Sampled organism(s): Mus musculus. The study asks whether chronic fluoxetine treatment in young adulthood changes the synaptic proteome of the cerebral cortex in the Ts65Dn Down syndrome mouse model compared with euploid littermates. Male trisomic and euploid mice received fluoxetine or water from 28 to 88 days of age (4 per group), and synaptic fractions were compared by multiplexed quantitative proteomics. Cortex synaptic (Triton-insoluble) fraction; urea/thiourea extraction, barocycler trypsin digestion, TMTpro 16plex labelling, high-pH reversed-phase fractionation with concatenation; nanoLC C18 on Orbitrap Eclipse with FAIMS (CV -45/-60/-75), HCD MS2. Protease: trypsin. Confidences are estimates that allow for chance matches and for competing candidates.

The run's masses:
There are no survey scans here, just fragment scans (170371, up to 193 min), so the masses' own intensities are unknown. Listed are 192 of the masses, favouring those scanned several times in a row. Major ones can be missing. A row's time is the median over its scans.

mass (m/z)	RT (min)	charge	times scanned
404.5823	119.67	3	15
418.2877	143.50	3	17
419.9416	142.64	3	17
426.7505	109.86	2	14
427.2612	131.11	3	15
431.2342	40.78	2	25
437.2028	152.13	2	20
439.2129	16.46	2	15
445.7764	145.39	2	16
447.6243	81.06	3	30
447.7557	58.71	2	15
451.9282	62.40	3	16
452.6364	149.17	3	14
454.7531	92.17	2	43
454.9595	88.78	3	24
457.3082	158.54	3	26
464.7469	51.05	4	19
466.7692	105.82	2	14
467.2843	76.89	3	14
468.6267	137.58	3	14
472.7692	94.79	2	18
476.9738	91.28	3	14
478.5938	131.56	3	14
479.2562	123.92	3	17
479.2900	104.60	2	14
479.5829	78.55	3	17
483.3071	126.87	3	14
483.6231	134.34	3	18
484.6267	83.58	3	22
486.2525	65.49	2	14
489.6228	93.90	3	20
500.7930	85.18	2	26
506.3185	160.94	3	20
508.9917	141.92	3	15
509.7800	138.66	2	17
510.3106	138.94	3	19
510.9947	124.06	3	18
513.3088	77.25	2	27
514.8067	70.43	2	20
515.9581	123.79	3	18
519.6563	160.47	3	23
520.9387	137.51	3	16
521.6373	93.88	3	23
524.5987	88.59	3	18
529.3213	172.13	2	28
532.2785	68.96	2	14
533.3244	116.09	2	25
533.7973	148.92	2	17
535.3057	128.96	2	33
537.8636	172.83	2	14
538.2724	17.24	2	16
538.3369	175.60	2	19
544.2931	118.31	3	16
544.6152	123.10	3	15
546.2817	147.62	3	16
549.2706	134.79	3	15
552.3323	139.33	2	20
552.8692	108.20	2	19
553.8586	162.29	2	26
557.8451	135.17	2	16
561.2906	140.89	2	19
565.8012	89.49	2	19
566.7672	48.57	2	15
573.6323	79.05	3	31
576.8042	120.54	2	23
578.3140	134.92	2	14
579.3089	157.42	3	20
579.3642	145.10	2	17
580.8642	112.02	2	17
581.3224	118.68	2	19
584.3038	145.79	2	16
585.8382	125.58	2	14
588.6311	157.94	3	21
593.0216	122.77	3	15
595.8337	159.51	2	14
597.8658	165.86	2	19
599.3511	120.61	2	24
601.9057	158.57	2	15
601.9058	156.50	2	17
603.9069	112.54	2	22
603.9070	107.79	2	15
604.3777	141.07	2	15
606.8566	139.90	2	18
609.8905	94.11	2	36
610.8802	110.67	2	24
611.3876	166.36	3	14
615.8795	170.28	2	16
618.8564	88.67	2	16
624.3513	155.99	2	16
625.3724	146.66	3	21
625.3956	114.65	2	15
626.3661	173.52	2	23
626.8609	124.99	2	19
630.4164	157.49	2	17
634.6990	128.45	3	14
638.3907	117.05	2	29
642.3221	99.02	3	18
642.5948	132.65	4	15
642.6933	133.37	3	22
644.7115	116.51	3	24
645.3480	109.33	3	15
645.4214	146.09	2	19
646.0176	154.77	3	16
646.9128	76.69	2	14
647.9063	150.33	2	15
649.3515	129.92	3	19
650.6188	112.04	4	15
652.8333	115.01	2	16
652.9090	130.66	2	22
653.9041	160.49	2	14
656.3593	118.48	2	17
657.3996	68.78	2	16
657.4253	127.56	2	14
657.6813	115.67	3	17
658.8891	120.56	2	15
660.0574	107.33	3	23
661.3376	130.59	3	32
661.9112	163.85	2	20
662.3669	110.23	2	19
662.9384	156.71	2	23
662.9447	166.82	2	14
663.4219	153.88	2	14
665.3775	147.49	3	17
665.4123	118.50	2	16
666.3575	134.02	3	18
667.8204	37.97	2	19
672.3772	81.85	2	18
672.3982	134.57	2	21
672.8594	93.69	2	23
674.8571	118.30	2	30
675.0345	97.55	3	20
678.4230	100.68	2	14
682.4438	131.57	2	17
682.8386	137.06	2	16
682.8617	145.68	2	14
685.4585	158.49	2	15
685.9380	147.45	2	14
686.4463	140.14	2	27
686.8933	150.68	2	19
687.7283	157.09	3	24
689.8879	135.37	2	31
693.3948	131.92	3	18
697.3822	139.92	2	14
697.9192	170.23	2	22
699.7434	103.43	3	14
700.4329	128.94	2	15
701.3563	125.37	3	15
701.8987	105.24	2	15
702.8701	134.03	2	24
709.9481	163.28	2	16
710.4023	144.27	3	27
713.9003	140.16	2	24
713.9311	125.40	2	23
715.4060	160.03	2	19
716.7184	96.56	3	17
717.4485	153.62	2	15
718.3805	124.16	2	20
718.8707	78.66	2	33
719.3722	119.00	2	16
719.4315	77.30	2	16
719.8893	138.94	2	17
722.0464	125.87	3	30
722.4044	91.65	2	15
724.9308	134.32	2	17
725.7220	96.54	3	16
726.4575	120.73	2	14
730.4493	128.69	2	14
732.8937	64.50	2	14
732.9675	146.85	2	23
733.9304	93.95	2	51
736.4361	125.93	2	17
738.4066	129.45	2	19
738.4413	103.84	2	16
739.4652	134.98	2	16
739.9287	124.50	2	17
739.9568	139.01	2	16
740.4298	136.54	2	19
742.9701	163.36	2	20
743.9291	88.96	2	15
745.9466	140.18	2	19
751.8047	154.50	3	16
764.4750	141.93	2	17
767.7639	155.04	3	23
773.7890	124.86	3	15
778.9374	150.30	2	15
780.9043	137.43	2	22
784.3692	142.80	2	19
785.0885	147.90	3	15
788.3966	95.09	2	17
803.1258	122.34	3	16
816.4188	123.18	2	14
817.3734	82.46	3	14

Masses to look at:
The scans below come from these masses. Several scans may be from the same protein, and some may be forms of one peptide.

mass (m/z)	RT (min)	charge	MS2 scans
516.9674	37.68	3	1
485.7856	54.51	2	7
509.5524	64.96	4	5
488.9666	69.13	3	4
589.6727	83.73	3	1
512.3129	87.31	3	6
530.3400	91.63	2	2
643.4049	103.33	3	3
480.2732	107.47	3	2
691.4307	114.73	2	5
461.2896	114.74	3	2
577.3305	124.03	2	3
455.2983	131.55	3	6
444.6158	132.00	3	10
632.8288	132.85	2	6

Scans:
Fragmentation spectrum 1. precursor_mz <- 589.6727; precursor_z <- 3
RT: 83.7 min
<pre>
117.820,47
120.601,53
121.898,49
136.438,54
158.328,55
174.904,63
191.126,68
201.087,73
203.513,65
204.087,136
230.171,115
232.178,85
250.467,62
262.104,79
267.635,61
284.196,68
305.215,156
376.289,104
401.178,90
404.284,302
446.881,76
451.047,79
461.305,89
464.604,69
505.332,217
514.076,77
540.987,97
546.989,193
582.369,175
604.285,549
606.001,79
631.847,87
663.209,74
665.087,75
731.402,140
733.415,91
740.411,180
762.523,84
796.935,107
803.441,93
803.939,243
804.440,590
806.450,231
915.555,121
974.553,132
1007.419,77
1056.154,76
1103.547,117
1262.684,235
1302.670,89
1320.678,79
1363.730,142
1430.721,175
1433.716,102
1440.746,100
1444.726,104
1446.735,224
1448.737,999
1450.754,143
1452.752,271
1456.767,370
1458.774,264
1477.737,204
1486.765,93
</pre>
Interpreted peaks:
262.10  y2
305.22  whole tag
376.29  a1
401.18  y3-NH3
404.28  b1
505.33  b2
582.37  b5 2+
604.29  y4
631.85  y7 2+
1262.68  y7
1363.73  y8
Ranked matches:
- (+304.21)-VTPK(+304.21)EWRDQ [90%]
Source protein: Cytochrome c oxidase subunit 7B, mitochondrial (Cox7b, P56393)

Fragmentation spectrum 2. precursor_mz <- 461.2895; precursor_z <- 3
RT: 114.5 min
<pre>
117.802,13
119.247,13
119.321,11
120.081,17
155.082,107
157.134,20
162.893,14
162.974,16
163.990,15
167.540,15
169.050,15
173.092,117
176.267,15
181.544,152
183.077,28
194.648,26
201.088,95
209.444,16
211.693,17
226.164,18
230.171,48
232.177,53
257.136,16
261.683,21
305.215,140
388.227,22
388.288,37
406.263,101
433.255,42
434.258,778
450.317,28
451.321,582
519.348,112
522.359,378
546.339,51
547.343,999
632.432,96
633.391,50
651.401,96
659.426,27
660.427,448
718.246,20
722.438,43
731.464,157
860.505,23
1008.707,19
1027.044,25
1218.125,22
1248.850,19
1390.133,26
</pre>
Interpreted peaks:
173.09  AE-CO internal
183.08  AE-H2O internal
201.09  AE internal
226.16  y1 2+
261.68  y2 2+
305.22  whole tag
406.26  a1
434.26  b1
451.32  y1
519.35  a2
522.36  y2
547.34  b2
632.43  a3
633.39  y3-H2O
651.40  y3
660.43  b3
722.44  y4
731.46  b4
860.51  b5
Ranked matches:
- (+304.21)-ELLAEAK(+304.21) [50%]
- (+304.21)-ELIAEAK(+304.21) [50%]
I/L variants: identical fragment masses.
Source protein: Cytospin-B (Specc1, Q5SXY1) (or a close relative)

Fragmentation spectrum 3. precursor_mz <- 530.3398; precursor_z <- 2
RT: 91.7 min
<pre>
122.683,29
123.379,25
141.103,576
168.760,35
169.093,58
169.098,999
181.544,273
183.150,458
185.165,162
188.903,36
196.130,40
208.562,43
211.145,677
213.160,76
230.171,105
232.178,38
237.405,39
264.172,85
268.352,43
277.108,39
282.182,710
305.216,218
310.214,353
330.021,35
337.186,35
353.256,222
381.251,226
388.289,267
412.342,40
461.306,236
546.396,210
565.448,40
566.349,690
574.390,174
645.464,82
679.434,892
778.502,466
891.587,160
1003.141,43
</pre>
Interpreted peaks:
141.10  a2
169.10  b2
183.15  PL-CO internal
185.17  LV-CO internal
211.15  PL internal
213.16  LV internal
264.17  b3-H2O
282.18  b3
305.22  whole tag
310.21  PLV internal
353.26  a4
381.25  b4
546.40  LK(+304.21) internal
566.35  y2
645.46  VLK(+304.21) internal
679.43  y3
778.50  y4
891.59  y5
Ranked matches:
- APLVLK(+304.21)D [90%]
Source protein: Parkinson disease protein 7 homolog (Park7, Q99LX0)

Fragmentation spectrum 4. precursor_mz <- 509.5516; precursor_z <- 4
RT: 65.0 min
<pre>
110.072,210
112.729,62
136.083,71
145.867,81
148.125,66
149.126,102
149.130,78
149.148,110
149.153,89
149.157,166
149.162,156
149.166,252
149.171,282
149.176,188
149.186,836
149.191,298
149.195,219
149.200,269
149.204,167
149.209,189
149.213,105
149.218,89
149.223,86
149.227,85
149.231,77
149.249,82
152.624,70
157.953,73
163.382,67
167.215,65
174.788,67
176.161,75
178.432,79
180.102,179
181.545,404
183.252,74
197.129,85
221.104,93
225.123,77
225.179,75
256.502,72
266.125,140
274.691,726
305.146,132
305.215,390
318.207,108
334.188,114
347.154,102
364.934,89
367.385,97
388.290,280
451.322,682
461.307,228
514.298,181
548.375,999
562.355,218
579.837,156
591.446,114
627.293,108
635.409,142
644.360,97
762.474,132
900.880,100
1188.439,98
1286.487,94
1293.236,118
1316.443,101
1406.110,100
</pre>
Interpreted peaks:
110.07  H immonium
197.13  b2-CH4SO
274.69  y2 2+
305.15  b5-H2O 2+
305.22  whole tag
318.21  y3 2+
334.19  b3-CH4SO
451.32  y1
548.38  y2
579.84  b7 2+
627.29  b5
635.41  y3
644.36  b8 2+
762.47  TVK(+304.21)E internal
Ranked matches:
- IM(+15.99)HQTVK(+304.21)ELSPK(+304.21) [98%]
Source protein: Hexokinase-1 (Hk1, P17710)

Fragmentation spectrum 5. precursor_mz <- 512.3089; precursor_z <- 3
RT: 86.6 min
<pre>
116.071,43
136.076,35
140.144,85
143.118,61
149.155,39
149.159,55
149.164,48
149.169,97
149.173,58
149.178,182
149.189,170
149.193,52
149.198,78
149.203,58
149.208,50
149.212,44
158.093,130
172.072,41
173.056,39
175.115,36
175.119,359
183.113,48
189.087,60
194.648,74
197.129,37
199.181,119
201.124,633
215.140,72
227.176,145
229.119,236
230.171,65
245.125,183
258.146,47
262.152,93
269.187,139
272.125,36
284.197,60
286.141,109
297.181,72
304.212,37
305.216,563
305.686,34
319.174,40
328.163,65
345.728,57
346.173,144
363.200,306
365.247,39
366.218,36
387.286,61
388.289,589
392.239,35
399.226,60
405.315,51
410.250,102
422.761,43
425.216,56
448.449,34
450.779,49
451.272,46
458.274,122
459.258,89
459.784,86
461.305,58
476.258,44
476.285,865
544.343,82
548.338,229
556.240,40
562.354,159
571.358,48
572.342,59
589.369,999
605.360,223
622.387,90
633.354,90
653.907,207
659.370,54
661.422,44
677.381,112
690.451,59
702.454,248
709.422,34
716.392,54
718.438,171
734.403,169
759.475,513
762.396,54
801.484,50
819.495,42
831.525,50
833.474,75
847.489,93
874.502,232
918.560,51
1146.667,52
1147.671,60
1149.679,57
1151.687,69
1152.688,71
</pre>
Interpreted peaks:
158.09  y1-NH3
173.06  DG internal
175.12  y1
189.09  TS internal
197.13  LT-H2O internal
199.18  LI-CO internal
201.12  a2
215.14  LT internal
227.18  LI internal
229.12  b2
245.13  y2-NH3
262.15  y2
284.20  GLI internal
286.14  DGL internal
305.22  whole tag
346.17  y3-NH3
363.20  y3
399.23  DGLI internal
458.27  y4-H2O
459.26  y4-NH3
476.29  y4
544.34  EK(+304.21)-H2O internal
548.34  K(+304.21)D internal
562.35  EK(+304.21) internal
571.36  y5-H2O
572.34  y5-NH3
589.37  y5
605.36  K(+304.21)DG internal
653.91  y9 2+
659.37  EK(+304.21)D-H2O internal
661.42  b3
677.38  EK(+304.21)D internal
702.45  y6
709.42  y10-H2O 2+
734.40  EK(+304.21)DG internal
759.48  y7
833.47  b5
874.50  y8
Ranked matches:
- VEK(+304.21)DGLILTSR [99%]
Source protein: Parkinson disease protein 7 homolog (Park7, Q99LX0)

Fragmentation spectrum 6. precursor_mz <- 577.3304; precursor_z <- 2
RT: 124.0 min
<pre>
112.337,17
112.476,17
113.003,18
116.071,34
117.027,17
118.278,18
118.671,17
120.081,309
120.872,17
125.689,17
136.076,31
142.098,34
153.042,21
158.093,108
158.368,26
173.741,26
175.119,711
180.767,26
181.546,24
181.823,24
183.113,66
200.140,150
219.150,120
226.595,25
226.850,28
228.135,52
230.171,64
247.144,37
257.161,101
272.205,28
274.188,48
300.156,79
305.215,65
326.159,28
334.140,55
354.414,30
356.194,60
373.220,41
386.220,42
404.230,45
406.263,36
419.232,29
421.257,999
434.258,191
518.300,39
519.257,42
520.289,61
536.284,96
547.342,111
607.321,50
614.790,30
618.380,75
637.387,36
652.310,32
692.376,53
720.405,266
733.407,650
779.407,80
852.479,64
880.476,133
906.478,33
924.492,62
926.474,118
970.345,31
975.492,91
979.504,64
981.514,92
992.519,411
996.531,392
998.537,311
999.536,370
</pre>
Interpreted peaks:
120.08  F immonium
158.09  y1-NH3
175.12  y1
219.15  FV-CO internal
247.14  FV internal
257.16  y2-NH3
274.19  y2
300.16  LAD internal
305.22  whole tag
334.14  ADF internal
404.23  y3-NH3
406.26  a1
421.26  y3
434.26  b1
519.26  y4-NH3
536.28  y4
547.34  b2
607.32  y5
618.38  b3
720.41  y6
733.41  b4
852.48  a5
880.48  b5
Ranked matches:
- (+304.21)-ELADFVR [99%]
Source protein: F-BAR domain only protein 2 (Fcho2, Q3UQN2)

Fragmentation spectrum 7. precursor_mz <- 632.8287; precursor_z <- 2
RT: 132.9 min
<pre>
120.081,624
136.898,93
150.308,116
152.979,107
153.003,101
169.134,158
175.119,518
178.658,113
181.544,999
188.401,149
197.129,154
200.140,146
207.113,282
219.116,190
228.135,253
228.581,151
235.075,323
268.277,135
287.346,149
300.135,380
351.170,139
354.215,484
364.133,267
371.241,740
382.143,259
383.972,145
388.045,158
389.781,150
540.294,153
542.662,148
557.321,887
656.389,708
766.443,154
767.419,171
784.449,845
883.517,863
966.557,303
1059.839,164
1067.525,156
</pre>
Interpreted peaks: nothing assigned
Ranked matches: unassigned

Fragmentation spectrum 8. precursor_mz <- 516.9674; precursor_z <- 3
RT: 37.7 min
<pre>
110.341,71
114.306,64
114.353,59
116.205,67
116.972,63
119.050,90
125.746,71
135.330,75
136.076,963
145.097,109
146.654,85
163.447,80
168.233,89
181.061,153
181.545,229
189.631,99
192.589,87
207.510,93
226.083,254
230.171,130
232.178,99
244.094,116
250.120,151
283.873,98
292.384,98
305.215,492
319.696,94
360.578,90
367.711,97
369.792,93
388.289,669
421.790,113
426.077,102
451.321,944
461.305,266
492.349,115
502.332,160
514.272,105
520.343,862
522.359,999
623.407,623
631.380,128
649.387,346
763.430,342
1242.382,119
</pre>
Interpreted peaks:
136.08  Y immonium
226.08  EN-H2O internal
244.09  EN internal
305.22  whole tag
451.32  y1
492.35  a2
502.33  b2-H2O
514.27  b6 2+
520.34  b2
522.36  y2
623.41  y3
631.38  b3-H2O
649.39  b3
763.43  b4
Ranked matches:
- SK(+304.21)ENYTAK(+304.21) [99%]
Source protein: F-BAR domain only protein 2 (Fcho2, Q3UQN2)

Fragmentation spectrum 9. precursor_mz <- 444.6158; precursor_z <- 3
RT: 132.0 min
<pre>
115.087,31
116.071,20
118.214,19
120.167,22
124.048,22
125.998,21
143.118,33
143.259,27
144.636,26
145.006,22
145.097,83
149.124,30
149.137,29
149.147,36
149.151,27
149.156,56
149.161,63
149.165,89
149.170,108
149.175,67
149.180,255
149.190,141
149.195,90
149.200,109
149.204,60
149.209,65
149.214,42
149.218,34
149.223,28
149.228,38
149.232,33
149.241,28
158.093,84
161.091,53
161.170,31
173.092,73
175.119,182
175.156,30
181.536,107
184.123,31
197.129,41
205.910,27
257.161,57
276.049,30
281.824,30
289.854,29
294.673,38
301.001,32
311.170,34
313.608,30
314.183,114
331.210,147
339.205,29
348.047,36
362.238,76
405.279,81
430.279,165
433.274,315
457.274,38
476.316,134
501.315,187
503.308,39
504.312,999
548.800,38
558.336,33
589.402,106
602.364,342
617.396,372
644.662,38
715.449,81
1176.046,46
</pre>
Interpreted peaks:
145.10  TA-CO internal
158.09  y1-NH3
173.09  TA internal
175.12  y1
257.16  y2-NH3
314.18  y3-NH3
331.21  y3
362.24  b1
405.28  a2
430.28  y4
433.27  b2
476.32  a3
501.32  y5
504.31  b3
589.40  a4
602.36  y6
617.40  b4
715.45  y7
Ranked matches:
- (+304.21)-GAALITAVGVR [99%]
Source protein: Hexokinase-1 (Hk1, P17710)

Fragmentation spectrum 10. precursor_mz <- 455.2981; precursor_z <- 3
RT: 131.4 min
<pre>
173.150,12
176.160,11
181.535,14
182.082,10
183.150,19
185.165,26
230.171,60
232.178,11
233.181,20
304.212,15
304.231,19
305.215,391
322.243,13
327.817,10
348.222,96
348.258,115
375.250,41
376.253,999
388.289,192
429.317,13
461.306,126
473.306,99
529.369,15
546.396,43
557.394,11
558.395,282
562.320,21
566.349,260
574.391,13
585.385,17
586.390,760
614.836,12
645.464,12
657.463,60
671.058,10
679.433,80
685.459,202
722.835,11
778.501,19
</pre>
Compared with scan 3, the neutral mass is about 304.21 Da heavier. The peaks in common include scan 3's y2, y3 and y4. Moved by the same mass: scan 3's b2 to 473.31, b3 to 586.39, b4 to 685.46.
Interpreted peaks:
305.22  whole tag
348.26  a1
376.25  b1
473.31  b2
546.40  LK(+304.21) internal
558.40  a3
566.35  y2
586.39  b3
645.46  VLK(+304.21) internal
657.46  a4
679.43  y3
685.46  b4
778.50  y4
Ranked matches:
- (+304.21)-APLVLK(+304.21)D [98%]
Source protein: Parkinson disease protein 7 homolog (Park7, Q99LX0)

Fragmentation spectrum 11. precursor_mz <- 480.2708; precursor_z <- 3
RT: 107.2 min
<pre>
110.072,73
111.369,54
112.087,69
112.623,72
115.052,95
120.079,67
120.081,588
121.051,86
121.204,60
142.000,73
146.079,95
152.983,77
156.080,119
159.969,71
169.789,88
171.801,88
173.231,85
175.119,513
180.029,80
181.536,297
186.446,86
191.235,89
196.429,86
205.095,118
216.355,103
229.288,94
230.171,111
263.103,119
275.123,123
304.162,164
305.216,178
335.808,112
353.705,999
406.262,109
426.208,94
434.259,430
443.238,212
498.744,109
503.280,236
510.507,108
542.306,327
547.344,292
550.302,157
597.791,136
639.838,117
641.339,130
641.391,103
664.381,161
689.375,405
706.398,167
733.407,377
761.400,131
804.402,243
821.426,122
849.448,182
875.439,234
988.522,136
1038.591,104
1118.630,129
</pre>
Compared with scan 6, the neutral mass is about 285.14 Da heavier. The peaks in common include scan 6's b1, b2, b4 and y1. Shifted by that mass: scan 6's y3 to 706.40 (y5 here), y4 to 821.43 (y6 here).
Interpreted peaks:
112.09  R-NH3 immonium
120.08  F immonium
175.12  y1
263.10  DF internal
304.16  y2
305.22  whole tag
353.71  y5 2+
406.26  a1
434.26  b1
443.24  y3-NH3
503.28  y8 2+
542.31  y4-NH3
547.34  b2
689.38  y5-NH3
706.40  y5
733.41  b4
804.40  y6-NH3
821.43  y6
875.44  y7-NH3
988.52  y8-NH3
1118.63  b7-NH3
Ranked matches:
- (+304.21)-ELADFVRER [95%]
Source protein: F-BAR domain only protein 2 (Fcho2, Q3UQN2)

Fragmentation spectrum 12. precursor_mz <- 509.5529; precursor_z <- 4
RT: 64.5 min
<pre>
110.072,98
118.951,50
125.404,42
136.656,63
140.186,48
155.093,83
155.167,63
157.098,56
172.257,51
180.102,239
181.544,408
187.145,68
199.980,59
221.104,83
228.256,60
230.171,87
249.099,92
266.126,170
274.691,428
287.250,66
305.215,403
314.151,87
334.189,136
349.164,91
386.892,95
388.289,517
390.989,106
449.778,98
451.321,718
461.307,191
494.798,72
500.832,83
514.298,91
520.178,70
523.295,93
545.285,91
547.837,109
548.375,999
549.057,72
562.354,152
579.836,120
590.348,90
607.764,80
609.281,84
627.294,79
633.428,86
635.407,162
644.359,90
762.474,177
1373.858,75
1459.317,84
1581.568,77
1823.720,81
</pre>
Same precursor as scan 4 and at about the same time. The peaks in common include that scan's b5, b7 2+, b8 2+, y1, y2, y2 2+ and y3.
Interpreted peaks:
110.07  H immonium
274.69  y2 2+
305.22  whole tag
314.15  b5 2+
334.19  b3-CH4SO
386.89  b7 3+
451.32  y1
548.38  y2
579.84  b7 2+
609.28  b5-H2O
627.29  b5
633.43  TVK(+304.21) internal
635.41  y3
644.36  b8 2+
762.47  TVK(+304.21)E internal
Ranked matches:
- IM(+15.99)HQTVK(+304.21)ELSPK(+304.21) [98%]
Source protein: Hexokinase-1 (Hk1, P17710)

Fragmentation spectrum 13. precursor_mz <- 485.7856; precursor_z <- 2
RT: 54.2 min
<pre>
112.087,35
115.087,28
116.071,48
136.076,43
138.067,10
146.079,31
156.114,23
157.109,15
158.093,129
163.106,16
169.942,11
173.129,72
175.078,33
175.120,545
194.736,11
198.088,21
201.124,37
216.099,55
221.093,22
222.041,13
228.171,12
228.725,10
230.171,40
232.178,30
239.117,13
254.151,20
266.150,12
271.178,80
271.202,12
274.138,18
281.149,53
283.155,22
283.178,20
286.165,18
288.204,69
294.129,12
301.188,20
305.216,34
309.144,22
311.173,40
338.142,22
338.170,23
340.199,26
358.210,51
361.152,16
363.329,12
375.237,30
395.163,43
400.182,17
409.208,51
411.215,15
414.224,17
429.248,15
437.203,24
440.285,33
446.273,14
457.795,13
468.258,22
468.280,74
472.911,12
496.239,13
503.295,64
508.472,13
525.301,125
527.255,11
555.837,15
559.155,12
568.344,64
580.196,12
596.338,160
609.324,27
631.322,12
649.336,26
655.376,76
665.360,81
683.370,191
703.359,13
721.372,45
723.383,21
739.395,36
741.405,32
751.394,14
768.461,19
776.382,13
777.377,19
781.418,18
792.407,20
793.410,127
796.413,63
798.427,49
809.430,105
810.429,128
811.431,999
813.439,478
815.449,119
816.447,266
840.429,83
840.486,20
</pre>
Interpreted peaks: nothing assigned
Ranked matches: no peptide assigned

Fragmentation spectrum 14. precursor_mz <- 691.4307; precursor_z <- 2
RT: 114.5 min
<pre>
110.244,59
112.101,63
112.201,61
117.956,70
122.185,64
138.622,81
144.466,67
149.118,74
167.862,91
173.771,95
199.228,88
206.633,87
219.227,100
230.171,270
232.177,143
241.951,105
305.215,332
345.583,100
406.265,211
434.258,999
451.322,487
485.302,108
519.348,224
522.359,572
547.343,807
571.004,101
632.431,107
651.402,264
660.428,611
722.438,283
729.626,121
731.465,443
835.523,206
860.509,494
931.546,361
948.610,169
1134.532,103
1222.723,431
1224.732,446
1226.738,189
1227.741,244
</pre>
Interpreted peaks:
305.22  whole tag
406.27  a1
434.26  b1
451.32  y1
519.35  a2
522.36  y2
547.34  b2
632.43  a3
651.40  y3
660.43  b3
722.44  y4
731.47  b4
835.52  y5
860.51  b5
931.55  b6
948.61  y6
Ranked matches:
- (+304.21)-ELLAEAK(+304.21) [50%]
- (+304.21)-ELIAEAK(+304.21) [50%]
I/L variants: identical fragment masses.
Source protein: Cytospin-B (Specc1, Q5SXY1) (or a close relative)

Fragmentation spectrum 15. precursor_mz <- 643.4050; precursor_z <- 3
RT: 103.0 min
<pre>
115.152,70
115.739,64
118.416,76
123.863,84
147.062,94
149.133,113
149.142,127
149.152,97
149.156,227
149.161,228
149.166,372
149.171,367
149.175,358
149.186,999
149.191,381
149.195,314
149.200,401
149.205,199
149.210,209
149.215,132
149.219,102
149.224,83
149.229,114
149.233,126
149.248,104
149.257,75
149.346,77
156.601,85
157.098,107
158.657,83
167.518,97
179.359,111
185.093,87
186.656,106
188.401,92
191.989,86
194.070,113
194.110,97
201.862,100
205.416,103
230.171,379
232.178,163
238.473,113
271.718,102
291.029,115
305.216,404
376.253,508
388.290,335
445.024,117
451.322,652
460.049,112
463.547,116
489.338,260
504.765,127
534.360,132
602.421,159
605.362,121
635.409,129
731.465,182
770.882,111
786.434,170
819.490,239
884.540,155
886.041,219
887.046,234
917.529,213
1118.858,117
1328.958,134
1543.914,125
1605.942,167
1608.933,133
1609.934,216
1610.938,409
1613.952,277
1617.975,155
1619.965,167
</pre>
Interpreted peaks:
305.22  whole tag
376.25  b1
451.32  y1
489.34  b2
602.42  b3
731.47  b4
917.53  b6
Ranked matches:
- (+304.21)-ALLEADK(+304.21)QK(+304.21) [90%]
Source protein: Cytospin-B (Specc1, Q5SXY1)

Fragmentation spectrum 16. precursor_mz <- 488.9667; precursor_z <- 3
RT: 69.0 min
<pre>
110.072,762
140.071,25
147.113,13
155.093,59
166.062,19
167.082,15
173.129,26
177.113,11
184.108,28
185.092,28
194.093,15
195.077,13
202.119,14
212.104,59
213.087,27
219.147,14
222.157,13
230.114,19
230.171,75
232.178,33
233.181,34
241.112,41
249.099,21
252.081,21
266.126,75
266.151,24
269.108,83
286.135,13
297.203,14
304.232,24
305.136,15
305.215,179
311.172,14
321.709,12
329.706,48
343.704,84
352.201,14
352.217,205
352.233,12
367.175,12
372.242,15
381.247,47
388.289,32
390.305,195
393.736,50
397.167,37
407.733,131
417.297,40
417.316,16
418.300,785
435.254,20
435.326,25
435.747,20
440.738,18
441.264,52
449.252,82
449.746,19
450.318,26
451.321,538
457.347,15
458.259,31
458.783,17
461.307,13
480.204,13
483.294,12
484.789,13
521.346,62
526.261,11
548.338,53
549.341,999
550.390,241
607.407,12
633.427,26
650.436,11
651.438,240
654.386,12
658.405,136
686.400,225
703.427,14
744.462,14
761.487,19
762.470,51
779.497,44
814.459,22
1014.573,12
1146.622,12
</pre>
Interpreted peaks:
110.07  H immonium
202.12  QT-CO internal
212.10  QT-H2O internal
230.11  QT internal
241.11  MH-CO internal
266.13  HQ internal
269.11  MH internal
305.22  whole tag
343.70  b3 2+
367.18  HQT internal
381.25  y4-H2O 2+
390.31  a1
397.17  MHQ internal
407.73  b4 2+
418.30  b1
449.25  b5-H2O 2+
449.75  b5-NH3 2+
451.32  y1
458.26  b5 2+
458.78  y5 2+
483.29  precursor-NH3 3+
521.35  a2
549.34  b2
550.39  y2
633.43  y3-H2O
651.44  y3
658.41  a3
686.40  b3
761.49  y4-H2O
762.47  y4-NH3
779.50  y4
814.46  b4
1014.57  b6
Ranked matches:
- (+304.21)-IMHQTVK(+304.21) [99%]
Source protein: Hexokinase-1 (Hk1, P17710)

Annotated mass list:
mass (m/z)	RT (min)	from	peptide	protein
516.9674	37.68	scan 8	SK(+304.21)ENYTAK(+304.21)	Fcho2
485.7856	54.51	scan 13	no label	-
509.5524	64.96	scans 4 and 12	IM(+15.99)HQTVK(+304.21)ELSPK(+304.21)	Hk1
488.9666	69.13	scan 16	(+304.21)-IMHQTVK(+304.21)	Hk1
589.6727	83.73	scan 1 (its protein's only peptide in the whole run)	(+304.21)-VTPK(+304.21)EWRDQ	Cox7b (rests on one peptide)
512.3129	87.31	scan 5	VEK(+304.21)DGLILTSR	Park7
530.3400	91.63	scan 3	APLVLK(+304.21)D	Park7
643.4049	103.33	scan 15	(+304.21)-ALLEADK(+304.21)QK(+304.21)	Specc1
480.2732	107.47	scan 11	(+304.21)-ELADFVRER	Fcho2
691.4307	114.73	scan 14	(+304.21)-ELLAEAK(+304.21) (I or L uncertain)	Specc1 (or a close relative)
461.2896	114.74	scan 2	(+304.21)-ELLAEAK(+304.21) (I or L uncertain)	Specc1 (or a close relative)
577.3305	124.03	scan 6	(+304.21)-ELADFVR	Fcho2
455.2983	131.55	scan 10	(+304.21)-APLVLK(+304.21)D	Park7
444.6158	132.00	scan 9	(+304.21)-GAALITAVGVR	Hk1
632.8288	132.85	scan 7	no label	-

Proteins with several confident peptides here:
- Scans 2, 14 and 15: 2 peptides of Cytospin-B (Specc1, Q5SXY1). These scans cover residues 171-177 and 555-563 of its 1067 residues. 1 of the peptides could also come from a close relative.
- Scans 3, 5 and 10: 2 peptides of Parkinson disease protein 7 homolog (Park7, Q99LX0). These scans cover residues 146-156 and 183-189 of its 189 residues.
- Scans 4, 9, 12 and 16: 3 peptides of Hexokinase-1 (Hk1, P17710). These scans cover residues 930-941 and 956-966 of its 974 residues.
- Scans 6, 8 and 11: 3 peptides of F-BAR domain only protein 2 (Fcho2, Q3UQN2). These scans cover residues 34-42 and 139-146 of its 809 residues.